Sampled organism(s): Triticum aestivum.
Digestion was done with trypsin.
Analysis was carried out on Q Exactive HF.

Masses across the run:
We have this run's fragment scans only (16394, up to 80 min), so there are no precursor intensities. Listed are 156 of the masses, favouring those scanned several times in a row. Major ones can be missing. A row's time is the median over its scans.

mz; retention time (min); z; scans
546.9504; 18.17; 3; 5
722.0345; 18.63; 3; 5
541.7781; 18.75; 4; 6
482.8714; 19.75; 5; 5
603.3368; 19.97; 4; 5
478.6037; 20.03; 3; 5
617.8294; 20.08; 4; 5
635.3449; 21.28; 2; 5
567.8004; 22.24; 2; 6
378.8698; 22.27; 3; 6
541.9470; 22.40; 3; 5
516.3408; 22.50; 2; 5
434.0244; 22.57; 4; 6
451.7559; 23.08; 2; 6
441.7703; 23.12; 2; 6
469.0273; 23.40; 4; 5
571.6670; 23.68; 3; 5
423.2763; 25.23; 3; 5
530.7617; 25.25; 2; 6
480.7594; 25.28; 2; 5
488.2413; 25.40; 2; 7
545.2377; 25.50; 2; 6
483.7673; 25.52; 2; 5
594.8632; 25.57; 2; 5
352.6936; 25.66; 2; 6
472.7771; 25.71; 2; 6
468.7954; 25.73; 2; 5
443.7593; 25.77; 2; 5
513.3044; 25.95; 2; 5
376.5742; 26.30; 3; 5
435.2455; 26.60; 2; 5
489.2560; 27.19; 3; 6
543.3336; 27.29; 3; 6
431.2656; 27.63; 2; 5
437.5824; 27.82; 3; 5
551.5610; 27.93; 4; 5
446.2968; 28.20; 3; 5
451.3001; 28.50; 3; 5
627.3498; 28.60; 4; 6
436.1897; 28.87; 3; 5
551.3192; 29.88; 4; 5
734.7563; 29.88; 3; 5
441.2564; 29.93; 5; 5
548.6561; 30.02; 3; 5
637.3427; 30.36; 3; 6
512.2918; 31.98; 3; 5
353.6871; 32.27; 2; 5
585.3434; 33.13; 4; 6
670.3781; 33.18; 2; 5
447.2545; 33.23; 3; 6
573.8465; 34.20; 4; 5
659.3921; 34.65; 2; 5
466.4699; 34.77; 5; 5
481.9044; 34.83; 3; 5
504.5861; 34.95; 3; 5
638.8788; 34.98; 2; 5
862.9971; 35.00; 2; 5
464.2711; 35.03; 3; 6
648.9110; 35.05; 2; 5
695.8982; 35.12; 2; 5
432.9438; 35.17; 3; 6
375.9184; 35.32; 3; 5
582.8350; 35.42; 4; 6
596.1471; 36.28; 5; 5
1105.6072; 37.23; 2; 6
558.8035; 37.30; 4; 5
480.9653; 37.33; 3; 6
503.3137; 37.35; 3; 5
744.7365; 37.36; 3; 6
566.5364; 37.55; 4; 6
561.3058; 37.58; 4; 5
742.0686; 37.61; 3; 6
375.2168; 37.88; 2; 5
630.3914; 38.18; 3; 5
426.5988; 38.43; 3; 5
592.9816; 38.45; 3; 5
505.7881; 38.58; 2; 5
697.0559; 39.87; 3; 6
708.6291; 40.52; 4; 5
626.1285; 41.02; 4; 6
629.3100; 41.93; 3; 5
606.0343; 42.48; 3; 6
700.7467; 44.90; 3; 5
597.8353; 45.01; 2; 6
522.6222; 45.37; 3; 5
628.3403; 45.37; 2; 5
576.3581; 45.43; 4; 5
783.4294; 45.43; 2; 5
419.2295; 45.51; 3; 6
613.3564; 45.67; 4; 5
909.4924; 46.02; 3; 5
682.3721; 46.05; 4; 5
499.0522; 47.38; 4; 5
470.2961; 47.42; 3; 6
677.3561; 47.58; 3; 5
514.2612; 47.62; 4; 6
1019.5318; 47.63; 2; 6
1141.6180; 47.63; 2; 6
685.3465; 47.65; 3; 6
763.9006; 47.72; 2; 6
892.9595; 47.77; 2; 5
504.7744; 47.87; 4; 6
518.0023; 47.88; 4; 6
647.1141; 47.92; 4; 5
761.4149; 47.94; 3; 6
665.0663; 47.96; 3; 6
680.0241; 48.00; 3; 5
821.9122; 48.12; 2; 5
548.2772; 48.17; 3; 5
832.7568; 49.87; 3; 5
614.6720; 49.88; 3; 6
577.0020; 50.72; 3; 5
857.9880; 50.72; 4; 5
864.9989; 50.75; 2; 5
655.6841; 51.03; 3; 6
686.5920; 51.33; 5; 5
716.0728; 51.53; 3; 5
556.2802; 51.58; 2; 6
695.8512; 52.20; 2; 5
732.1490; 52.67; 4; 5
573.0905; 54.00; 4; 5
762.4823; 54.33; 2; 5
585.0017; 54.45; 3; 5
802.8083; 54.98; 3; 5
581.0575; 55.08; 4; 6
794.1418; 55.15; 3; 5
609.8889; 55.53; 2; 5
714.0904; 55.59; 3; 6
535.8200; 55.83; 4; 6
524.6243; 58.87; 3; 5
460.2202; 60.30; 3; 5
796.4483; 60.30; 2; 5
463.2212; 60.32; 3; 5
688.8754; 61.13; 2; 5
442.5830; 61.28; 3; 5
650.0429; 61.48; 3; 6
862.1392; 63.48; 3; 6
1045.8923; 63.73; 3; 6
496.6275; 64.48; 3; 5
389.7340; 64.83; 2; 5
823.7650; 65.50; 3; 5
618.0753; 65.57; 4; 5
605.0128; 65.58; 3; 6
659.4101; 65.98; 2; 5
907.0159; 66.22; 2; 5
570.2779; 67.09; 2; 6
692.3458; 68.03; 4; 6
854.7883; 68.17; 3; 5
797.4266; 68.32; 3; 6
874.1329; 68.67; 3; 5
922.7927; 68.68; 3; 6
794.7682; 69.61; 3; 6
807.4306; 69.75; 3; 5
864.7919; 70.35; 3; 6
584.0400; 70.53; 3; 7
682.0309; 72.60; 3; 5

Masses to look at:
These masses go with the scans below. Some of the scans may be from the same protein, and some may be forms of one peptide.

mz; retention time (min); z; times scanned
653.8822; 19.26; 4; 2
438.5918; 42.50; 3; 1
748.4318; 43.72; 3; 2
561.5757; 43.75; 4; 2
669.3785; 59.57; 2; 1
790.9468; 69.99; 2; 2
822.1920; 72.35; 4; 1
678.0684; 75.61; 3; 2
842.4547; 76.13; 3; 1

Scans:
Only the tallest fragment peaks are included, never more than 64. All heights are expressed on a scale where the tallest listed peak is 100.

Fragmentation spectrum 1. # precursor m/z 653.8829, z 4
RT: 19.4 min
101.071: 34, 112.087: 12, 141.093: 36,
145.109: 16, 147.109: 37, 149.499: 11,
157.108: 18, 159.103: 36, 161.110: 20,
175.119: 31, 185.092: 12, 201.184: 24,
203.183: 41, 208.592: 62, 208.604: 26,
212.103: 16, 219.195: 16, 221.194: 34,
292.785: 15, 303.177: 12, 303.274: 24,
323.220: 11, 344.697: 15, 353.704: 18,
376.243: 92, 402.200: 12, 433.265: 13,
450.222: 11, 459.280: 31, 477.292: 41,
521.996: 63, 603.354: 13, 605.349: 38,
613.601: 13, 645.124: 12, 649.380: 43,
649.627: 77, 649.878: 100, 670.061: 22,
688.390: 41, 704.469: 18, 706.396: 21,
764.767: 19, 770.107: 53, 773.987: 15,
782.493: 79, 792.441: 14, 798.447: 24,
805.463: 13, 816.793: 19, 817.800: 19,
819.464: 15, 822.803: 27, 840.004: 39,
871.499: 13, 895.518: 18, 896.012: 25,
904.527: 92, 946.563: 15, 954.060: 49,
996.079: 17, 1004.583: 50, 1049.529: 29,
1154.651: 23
Fragment assignments: 101.071: immonium Q | 112.087: immonium R-NH3 | 157.108: y1-H2O | 175.119: y1 | 376.243: b1 | 459.280: b2-H2O | 477.292: b2 | 521.996: y8³⁺ | 603.354: y10³⁺ | 605.349: b3 | 649.380: prec-H2O⁴⁺ | 649.627: prec-NH3⁴⁺ | 649.878: prec-NH3⁴⁺+i | 670.061: y12³⁺ | 688.390: b4-H2O | 704.469: y3 | 706.396: b4 | 773.987: y8-NH3²⁺ | 782.493: y8²⁺ | 805.463: b5 | 840.004: y9²⁺ | 871.499: prec³⁺ | 895.518: y10-H2O²⁺ | 896.012: y10-NH3²⁺ | 904.527: y10²⁺ | 954.060: y11²⁺ | 996.079: y12-NH3²⁺ | 1004.583: y12²⁺ | 1049.529: b7
Sequences that fit: {"(itraq8)-ATQTVEDSSK(itraq8)PRPK(itraq8)R": "very strong"}
Protein: Photosystem II reaction center protein H (psbH, P69555)

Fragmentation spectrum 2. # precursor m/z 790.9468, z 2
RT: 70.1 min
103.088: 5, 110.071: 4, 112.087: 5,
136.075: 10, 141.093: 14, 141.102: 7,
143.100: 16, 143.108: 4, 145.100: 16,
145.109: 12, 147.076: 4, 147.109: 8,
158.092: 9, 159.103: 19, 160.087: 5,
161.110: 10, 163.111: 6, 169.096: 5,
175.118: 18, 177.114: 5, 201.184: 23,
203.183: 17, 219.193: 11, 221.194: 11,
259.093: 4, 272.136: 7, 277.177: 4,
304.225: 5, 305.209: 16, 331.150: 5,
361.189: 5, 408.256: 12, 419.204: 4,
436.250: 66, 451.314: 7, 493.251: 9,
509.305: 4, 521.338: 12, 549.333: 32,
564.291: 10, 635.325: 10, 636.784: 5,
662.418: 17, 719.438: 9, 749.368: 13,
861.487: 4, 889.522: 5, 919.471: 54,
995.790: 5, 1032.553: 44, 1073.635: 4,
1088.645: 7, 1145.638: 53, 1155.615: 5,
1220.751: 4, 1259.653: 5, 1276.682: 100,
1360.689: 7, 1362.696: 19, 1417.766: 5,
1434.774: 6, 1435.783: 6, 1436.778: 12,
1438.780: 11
Fragment assignments: 112.087: immonium R-NH3 | 158.092: y1-NH3 | 175.118: y1 | 272.136: y3-NH3 | 305.209: whole tag | 408.256: a1 | 419.204: y4-NH3 | 436.250: b1 | 493.251: y5 | 521.338: a2 | 549.333: b2 | 564.291: y6 | 635.325: y7 | 662.418: b3 | 719.438: b4 | 749.368: y8 | 919.471: y10 | 1032.553: y11 | 1088.645: b8 | 1145.638: y12
Sequences that fit: {"(itraq8)-MLLGLNAAGFGGR": "very strong"}
Protein: Prohibitin (CAMPLR22A2D_LOCUS3278, A0A9R1JH86)

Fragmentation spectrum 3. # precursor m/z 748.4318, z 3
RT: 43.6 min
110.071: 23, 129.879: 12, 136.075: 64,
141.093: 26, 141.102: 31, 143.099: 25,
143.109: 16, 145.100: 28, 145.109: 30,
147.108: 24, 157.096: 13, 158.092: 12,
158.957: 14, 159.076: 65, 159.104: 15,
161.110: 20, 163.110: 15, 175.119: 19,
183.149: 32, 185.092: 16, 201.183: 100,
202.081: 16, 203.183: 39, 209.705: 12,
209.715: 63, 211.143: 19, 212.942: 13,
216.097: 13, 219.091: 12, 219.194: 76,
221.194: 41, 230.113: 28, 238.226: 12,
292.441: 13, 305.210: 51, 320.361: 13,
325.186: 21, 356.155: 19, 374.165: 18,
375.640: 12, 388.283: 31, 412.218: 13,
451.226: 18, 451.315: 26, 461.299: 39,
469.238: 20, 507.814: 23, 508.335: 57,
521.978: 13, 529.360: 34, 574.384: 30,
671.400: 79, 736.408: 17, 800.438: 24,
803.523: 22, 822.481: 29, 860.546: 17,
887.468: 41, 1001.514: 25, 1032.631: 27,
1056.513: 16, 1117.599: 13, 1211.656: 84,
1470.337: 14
Fragment assignments: 136.075: immonium Y | 159.076: b2 | 216.097: int(AGS) | 230.113: b3 | 305.210: whole tag | 325.186: int(PLN) | 356.155: b5-H2O | 374.165: b5 | 412.218: int(PLNS) | 451.315: y1 | 469.238: b6-H2O | 507.814: b8-H2O²⁺ | 508.335: y2 | 671.400: y3 | 800.438: y4 | 822.481: y9²⁺ | 887.468: y5 | 1001.514: y6 | 1032.631: b8 | 1211.656: y8
Sequences that fit: {"TGAGSLLK(itraq8)PLNSEYGK(itraq8)": "very strong"}
Protein: Photosystem II reaction center protein H (psbH, P69555)

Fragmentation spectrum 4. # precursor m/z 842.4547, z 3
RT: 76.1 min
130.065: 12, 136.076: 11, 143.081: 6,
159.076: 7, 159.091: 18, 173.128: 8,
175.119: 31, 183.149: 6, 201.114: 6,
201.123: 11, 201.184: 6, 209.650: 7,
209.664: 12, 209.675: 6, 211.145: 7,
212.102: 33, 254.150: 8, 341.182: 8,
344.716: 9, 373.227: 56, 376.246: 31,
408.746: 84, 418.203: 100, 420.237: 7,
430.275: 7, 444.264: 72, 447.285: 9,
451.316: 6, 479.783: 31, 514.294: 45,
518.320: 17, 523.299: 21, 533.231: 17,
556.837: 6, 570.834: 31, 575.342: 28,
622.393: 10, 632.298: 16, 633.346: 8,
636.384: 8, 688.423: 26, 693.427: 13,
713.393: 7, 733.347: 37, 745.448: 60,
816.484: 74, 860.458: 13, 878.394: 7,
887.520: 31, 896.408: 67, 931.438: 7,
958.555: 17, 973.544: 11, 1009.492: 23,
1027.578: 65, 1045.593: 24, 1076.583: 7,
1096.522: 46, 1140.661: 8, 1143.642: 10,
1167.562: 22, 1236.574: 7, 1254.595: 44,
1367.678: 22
Fragment assignments: 136.076: immonium Y | 143.081: int(AA) | 159.076: int(AS) | 173.128: int(SL-CO) | 175.119: y1 | 201.123: int(SL) | 376.246: b1 | 418.203: y4 | 447.285: b2 | 518.320: b3 | 533.231: y5 | 575.342: b4 | 632.298: y6 | 688.423: b5 | 733.347: y7 | 745.448: b6 | 816.484: b7 | 878.394: y8-H2O | 887.520: b8 | 896.408: y8 | 958.555: b9 | 1009.492: y9 | 1027.578: b10-H2O | 1045.593: b10 | 1096.522: y10 | 1140.661: b11-H2O | 1167.562: y11 | 1236.574: y12-H2O | 1254.595: y12 | 1367.678: y13
Sequences that fit: {"(itraq8)-AAAGLGAAASLLSASLYTVDGGER": "very strong"}
Protein: Prohibitin (CAMPLR22A2D_LOCUS3278, A0A9R1JH86)

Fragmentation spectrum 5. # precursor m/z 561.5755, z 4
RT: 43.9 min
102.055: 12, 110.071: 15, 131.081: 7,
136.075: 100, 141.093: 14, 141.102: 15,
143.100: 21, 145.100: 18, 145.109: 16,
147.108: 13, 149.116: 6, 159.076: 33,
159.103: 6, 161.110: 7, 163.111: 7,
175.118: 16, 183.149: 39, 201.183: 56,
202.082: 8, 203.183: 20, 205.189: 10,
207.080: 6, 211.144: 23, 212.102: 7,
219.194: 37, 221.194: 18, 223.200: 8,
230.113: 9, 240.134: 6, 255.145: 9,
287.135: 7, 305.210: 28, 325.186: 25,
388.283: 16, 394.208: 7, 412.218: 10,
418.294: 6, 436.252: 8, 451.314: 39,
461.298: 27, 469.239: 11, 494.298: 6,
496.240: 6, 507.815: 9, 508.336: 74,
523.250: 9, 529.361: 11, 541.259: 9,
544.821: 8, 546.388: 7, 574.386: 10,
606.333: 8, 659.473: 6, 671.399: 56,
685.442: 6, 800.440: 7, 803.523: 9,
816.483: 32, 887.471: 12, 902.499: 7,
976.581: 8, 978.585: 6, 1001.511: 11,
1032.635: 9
Same neutral mass as scan 3, in a different charge state and at about the same time. The peaks in common include that scan's b3, b8, y1, y2, y3, y4, y5 and y6.
Fragment assignments: 102.055: immonium E | 131.081: a2 | 136.075: immonium Y | 159.076: b2 | 212.102: b3-H2O | 230.113: b3 | 287.135: b4 | 305.210: whole tag | 325.186: int(PLN) | 412.218: int(PLNS) | 451.314: y1 | 469.239: b6-H2O | 507.815: b8-H2O²⁺ | 508.336: y2 | 541.259: int(PLNSE) | 606.333: y8²⁺ | 659.473: int(LLK(itraq8)) | 671.399: y3 | 800.440: y4 | 887.471: y5 | 1001.511: y6 | 1032.635: b8
Sequences that fit: {"TGAGSLLK(itraq8)PLNSEYGK(itraq8)": "very strong"}
Protein: Photosystem II reaction center protein H (psbH, P69555)

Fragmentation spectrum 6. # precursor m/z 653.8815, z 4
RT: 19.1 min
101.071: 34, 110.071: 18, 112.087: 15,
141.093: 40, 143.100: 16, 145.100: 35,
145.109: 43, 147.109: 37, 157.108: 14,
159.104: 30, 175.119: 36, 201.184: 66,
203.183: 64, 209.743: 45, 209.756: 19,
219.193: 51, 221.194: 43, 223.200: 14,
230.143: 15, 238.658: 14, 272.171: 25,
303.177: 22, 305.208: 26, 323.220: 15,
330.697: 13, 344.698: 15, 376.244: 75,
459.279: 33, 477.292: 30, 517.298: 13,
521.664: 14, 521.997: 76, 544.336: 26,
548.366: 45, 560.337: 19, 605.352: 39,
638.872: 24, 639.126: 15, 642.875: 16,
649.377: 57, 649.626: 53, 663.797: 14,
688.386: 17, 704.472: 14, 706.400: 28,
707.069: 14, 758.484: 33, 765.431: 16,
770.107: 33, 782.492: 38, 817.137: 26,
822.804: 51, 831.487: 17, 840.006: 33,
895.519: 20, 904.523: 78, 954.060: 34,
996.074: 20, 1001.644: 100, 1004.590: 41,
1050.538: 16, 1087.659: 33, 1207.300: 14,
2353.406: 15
Same precursor as scan 1 and at about the same time. Shared peaks include that scan's y1, y3, y8²⁺, y8³⁺, y9²⁺, y10²⁺, y11²⁺ and y12²⁺.
Fragment assignments: 101.071: immonium Q | 112.087: immonium R-NH3 | 157.108: y1-H2O | 175.119: y1 | 305.208: whole tag | 376.244: b1 | 459.279: b2-H2O | 477.292: b2 | 521.997: y8³⁺ | 560.337: y9³⁺ | 605.352: b3 | 649.377: prec-H2O⁴⁺ | 649.626: prec-NH3⁴⁺ | 688.386: b4-H2O | 704.472: y3 | 706.400: b4 | 782.492: y8²⁺ | 831.487: y9-NH3²⁺ | 840.006: y9²⁺ | 895.519: y10-H2O²⁺ | 904.523: y10²⁺ | 954.060: y11²⁺ | 996.074: y12-NH3²⁺ | 1004.590: y12²⁺
Sequences that fit: {"(itraq8)-ATQTVEDSSK(itraq8)PRPK(itraq8)R": "strong"}
Protein: Photosystem II reaction center protein H (psbH, P69555)

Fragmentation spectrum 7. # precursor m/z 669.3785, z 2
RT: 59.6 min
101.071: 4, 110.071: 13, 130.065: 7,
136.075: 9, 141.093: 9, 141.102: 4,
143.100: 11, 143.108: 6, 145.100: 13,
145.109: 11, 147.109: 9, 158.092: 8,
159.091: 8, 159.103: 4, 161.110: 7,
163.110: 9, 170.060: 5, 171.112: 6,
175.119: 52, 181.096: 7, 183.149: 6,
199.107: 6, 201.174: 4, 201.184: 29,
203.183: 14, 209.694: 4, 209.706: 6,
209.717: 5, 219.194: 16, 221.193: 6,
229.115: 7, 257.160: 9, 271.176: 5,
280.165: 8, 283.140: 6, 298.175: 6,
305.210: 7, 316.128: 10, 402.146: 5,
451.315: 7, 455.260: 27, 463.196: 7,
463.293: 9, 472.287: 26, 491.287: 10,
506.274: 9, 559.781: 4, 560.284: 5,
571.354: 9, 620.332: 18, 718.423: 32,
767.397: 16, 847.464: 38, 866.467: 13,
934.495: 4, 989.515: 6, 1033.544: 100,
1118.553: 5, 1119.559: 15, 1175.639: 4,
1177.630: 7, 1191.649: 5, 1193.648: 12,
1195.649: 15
Fragment assignments: 158.092: y1-NH3 | 159.091: immonium W | 175.119: y1 | 257.160: y2-NH3 | 280.165: int(VPT-H2O) | 298.175: int(VPT) | 305.210: whole tag | 455.260: y4-NH3 | 463.293: a1 | 472.287: y4 | 491.287: b1 | 571.354: y5 | 620.332: b2 | 718.423: y6 | 767.397: b3 | 847.464: y7 | 866.467: b4
Sequences that fit: {"(itraq8)-WEFVPTVR": "very strong"}
Protein: Carbohydrate kinase PfkB domain-containing protein (CFC21_048774, A0A9R1G0E4)

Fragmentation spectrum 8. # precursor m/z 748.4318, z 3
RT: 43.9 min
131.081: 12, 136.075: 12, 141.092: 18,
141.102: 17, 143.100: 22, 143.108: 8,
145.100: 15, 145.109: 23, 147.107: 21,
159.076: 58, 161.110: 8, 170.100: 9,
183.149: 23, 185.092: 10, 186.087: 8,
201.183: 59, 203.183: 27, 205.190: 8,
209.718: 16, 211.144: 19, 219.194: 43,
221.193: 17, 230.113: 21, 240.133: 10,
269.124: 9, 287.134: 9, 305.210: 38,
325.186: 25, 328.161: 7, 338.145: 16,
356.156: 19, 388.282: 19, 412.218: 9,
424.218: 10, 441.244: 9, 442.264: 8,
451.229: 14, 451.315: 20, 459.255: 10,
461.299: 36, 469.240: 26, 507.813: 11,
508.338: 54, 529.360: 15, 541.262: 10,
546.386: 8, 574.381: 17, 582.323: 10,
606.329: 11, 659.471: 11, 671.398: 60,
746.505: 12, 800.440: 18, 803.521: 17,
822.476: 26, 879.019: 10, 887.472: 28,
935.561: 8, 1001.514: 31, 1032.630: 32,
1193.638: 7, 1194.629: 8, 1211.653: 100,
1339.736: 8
The same precursor as scan 3 and at about the same time. Recurring here: that scan's y1, y2, y3, y4, y5, y6, y8 and y9²⁺.
Fragment assignments: 131.081: a2 | 136.075: immonium Y | 159.076: b2 | 183.149: int(PL-CO) | 186.087: int(GAG) | 211.144: int(PL) | 230.113: b3 | 269.124: b4-H2O | 287.134: b4 | 305.210: whole tag | 325.186: int(PLN) | 356.156: b5-H2O | 412.218: int(PLNS) | 451.315: y1 | 469.240: b6-H2O | 507.813: b8-H2O²⁺ | 508.338: y2 | 541.262: int(PLNSE) | 546.386: int(LK(itraq8)) | 582.323: b7-H2O | 606.329: y8²⁺ | 659.471: int(LLK(itraq8)) | 671.398: y3 | 746.505: int(SLLK(itraq8)) | 800.440: y4 | 822.476: y9²⁺ | 879.019: y10²⁺ | 887.472: y5 | 935.561: y11²⁺ | 1001.514: y6 | 1032.630: b8 | 1193.638: y8-H2O | 1194.629: y8-NH3 | 1211.653: y8
Sequences that fit: {"TGAGSLLK(itraq8)PLNSEYGK(itraq8)": "very strong"}
Protein: Photosystem II reaction center protein H (psbH, P69555)

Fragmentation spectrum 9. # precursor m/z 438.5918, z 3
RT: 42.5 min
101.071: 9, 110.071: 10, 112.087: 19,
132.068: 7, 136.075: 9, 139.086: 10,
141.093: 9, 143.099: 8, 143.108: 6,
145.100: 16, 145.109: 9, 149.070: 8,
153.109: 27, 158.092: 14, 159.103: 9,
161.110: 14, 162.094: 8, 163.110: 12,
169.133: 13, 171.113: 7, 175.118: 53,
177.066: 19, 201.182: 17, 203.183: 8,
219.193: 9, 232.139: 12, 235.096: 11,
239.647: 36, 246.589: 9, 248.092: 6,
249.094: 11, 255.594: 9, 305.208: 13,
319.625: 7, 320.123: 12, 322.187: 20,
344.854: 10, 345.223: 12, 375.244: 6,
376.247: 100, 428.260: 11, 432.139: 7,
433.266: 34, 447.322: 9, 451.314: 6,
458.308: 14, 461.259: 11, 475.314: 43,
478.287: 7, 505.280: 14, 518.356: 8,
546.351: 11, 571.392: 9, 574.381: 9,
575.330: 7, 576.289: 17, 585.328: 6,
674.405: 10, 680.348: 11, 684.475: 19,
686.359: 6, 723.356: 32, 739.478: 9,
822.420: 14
Fragment assignments: 112.087: immonium R-NH3 | 158.092: y1-NH3 | 175.118: y1 | 239.647: y3²⁺ | 322.187: y2 | 376.247: b1 | 447.322: a2 | 461.259: y3-NH3 | 475.314: b2 | 478.287: y3 | 574.381: b3 | 576.289: y4-NH3 | 723.356: y5-NH3 | 822.420: y6-NH3
Sequences that fit: {"(itraq8)-AVVFDRFR": "very strong"}
Protein: Prohibitin (CAMPLR22A2D_LOCUS3278, A0A9R1JH86)

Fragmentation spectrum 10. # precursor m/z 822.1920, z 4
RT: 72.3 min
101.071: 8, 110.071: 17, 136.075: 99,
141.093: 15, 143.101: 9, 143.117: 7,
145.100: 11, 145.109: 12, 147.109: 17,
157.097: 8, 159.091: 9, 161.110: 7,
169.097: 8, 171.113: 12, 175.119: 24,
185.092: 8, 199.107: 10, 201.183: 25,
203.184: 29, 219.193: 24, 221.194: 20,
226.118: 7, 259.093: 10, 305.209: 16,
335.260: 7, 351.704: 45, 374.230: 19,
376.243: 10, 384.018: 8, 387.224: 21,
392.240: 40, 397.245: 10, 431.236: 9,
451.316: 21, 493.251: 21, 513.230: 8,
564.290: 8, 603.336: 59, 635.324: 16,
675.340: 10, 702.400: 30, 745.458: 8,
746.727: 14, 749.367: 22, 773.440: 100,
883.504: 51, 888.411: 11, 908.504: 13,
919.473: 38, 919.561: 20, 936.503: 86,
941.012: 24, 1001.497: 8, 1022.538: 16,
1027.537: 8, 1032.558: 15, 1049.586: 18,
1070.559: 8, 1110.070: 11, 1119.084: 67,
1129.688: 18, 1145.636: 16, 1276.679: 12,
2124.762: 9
Relative to scan 2, this peptide measures about 1704.86 Da heavier. Recurring here: scan 2's y1, y5, y6, y7, y8, y10, y11 and y12.
Fragment assignments: 136.075: immonium Y | 143.117: int(VA-CO) | 157.097: int(PS-CO) | 171.113: int(VA) | 175.119: y1 | 185.092: int(PS) | 305.209: whole tag | 392.240: b1 | 493.251: y5 | 564.290: y6 | 603.336: b3 | 635.324: y7 | 702.400: b4 | 749.367: y8 | 773.440: b5 | 883.504: y15²⁺ | 919.473: y10 | 936.503: b6 | 941.012: y16²⁺ | 1032.558: y11 | 1049.586: b7 | 1070.559: y19²⁺ | 1110.070: y20-H2O²⁺ | 1119.084: y20²⁺ | 1145.636: y12 | 1276.679: y13
Sequences that fit: {"(itraq8)-SPNVAYIPSGDN(deam)GK(itraq8)MLLGLNAAGFGGR": "very strong"}
Protein: Prohibitin (CAMPLR22A2D_LOCUS3278, A0A9R1JH86)

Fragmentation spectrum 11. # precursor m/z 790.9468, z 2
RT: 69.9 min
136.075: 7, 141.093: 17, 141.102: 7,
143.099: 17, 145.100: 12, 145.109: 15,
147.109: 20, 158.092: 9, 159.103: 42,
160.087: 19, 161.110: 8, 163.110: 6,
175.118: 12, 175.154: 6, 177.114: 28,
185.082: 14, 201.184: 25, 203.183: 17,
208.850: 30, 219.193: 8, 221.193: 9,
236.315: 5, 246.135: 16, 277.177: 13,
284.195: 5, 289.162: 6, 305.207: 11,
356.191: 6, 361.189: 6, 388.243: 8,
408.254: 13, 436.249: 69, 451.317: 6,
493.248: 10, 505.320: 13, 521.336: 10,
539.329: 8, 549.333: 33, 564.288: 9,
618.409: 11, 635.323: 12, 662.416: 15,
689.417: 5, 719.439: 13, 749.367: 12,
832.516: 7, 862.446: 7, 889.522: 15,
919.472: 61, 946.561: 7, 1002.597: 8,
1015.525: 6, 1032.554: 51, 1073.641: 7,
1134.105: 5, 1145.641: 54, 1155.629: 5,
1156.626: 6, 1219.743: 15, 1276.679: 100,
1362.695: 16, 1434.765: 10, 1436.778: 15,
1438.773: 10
Same precursor as scan 2 and at about the same time. Recurring here: that scan's y1, y5, y6, y7, y8, y10, y11 and y12.
Fragment assignments: 158.092: y1-NH3 | 175.118: y1 | 284.195: int(LLG) | 289.162: y3 | 356.191: int(GLNA) | 408.254: a1 | 436.249: b1 | 493.248: y5 | 521.336: a2 | 549.333: b2 | 564.288: y6 | 635.323: y7 | 662.416: b3 | 719.439: b4 | 749.367: y8 | 832.516: b5 | 862.446: y9 | 919.472: y10 | 946.561: b6 | 1015.525: y11-NH3 | 1032.554: y11 | 1145.641: y12
Sequences that fit: {"(itraq8)-MLLGLNAAGFGGR": "very strong"}
Protein: Prohibitin (CAMPLR22A2D_LOCUS3278, A0A9R1JH86)

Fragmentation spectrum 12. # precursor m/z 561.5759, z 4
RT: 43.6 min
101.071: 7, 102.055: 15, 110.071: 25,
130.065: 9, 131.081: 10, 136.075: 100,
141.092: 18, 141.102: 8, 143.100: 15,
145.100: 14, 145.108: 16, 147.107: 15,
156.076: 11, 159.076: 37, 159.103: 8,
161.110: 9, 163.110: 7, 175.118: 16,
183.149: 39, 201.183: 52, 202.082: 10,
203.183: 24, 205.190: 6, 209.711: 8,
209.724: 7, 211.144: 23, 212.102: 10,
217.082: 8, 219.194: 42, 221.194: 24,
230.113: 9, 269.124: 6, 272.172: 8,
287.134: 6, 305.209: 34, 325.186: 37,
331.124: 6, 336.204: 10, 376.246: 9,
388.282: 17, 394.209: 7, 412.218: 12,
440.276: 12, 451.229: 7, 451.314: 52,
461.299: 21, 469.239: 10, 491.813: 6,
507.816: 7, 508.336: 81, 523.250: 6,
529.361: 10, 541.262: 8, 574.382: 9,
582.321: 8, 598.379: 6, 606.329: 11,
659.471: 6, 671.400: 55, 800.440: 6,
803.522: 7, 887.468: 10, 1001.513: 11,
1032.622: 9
Same neutral mass as scan 3, in a different charge state and at about the same time. Recurring here: that scan's b3, b8, y1, y2, y3, y4, y5 and y6.
Fragment assignments: 102.055: immonium E | 131.081: a2 | 136.075: immonium Y | 159.076: b2 | 183.149: int(PL-CO) | 202.082: int(NS) | 211.144: int(PL) | 212.102: b3-H2O | 217.082: int(SE) | 230.113: b3 | 269.124: b4-H2O | 287.134: b4 | 305.209: whole tag | 325.186: int(PLN) | 331.124: int(NSE) | 336.204: y3²⁺ | 412.218: int(PLNS) | 451.314: y1 | 469.239: b6-H2O | 507.816: b8-H2O²⁺ | 508.336: y2 | 541.262: int(PLNSE) | 582.321: b7-H2O | 606.329: y8²⁺ | 659.471: int(LLK(itraq8)) | 671.400: y3 | 800.440: y4 | 887.468: y5 | 1001.513: y6 | 1032.622: b8
Sequences that fit: {"TGAGSLLK(itraq8)PLNSEYGK(itraq8)": "very strong"}
Protein: Photosystem II reaction center protein H (psbH, P69555)

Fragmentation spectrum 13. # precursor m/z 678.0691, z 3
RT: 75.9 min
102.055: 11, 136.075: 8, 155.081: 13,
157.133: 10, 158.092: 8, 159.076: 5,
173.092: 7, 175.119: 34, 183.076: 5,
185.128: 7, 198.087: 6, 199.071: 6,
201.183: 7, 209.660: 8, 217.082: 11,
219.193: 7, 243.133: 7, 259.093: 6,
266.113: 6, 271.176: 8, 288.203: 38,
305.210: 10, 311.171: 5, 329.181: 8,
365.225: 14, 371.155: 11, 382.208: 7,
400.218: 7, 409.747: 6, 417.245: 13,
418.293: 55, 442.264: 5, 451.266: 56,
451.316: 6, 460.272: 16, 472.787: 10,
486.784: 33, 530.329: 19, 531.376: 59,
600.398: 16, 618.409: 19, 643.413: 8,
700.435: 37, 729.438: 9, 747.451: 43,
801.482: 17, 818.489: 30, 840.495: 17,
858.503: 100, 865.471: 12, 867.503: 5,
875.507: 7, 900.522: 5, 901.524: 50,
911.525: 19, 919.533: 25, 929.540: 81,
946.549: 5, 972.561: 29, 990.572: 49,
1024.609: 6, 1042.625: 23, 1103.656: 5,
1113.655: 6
Fragment assignments: 102.055: immonium E | 155.081: int(AT-H2O) | 157.133: int(AI-CO) | 158.092: y1-NH3 | 159.076: int(GT) | 173.092: int(AT) | 175.119: y1 | 185.128: int(AI) | 199.071: int(SE-H2O) | 217.082: int(SE) | 243.133: int(IE) | 271.176: y2-NH3 | 288.203: y2 | 305.210: whole tag | 329.181: int(GTGL) | 400.218: y3-NH3 | 417.245: y3 | 418.293: b1 | 530.329: y4 | 531.376: b2 | 600.398: b3-H2O | 618.409: b3 | 643.413: y5 | 700.435: y6 | 729.438: b4-H2O | 747.451: b4 | 801.482: y7 | 818.489: b5 | 840.495: y8-H2O | 858.503: y8 | 901.524: b6-H2O | 911.525: y9-H2O | 919.533: b6 | 929.540: y9 | 972.561: b7-H2O | 990.572: b7 | 1024.609: y10-H2O | 1042.625: y10 | 1103.656: b8 | 1113.655: y11
Sequences that fit: {"(itraq8)-LISEATAIAGTGLIELR": "very strong"}
Protein: Prohibitin (CAMPLR22A2D_LOCUS3278, A0A9R1JH86)

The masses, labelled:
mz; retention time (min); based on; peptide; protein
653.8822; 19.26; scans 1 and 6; (itraq8)-ATQTVEDSSK(itraq8)PRPK(itraq8)R; psbH
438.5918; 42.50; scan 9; (itraq8)-AVVFDRFR; Prohibitin (A0A9R1JH86)
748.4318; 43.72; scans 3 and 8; TGAGSLLK(itraq8)PLNSEYGK(itraq8); psbH
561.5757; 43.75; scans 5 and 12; TGAGSLLK(itraq8)PLNSEYGK(itraq8); psbH
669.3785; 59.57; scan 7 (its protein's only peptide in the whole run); (itraq8)-WEFVPTVR; Carbohydrate kinase PfkB domain-containing protein (A0A9R1G0E4) (rests on one peptide)
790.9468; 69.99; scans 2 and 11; (itraq8)-MLLGLNAAGFGGR; Prohibitin (A0A9R1JH86)
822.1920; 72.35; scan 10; (itraq8)-SPNVAYIPSGDN(deam)GK(itraq8)MLLGLNAAGFGGR; Prohibitin (A0A9R1JH86)
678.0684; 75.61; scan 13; (itraq8)-LISEATAIAGTGLIELR; Prohibitin (A0A9R1JH86)
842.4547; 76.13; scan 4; (itraq8)-AAAGLGAAASLLSASLYTVDGGER; Prohibitin (A0A9R1JH86)

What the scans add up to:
- Scans 1, 3, 5, 6, 8 and 12: 2 peptides of Photosystem II reaction center protein H (psbH, P69555). These scans cover residues 2-32 of its 73 residues.
- Scans 2, 4, 9, 10, 11 and 13: 5 peptides of Prohibitin (CAMPLR22A2D_LOCUS3278, A0A9R1JH86). These scans cover residues 17-48, 228-244 and 259-285 of its 285 residues.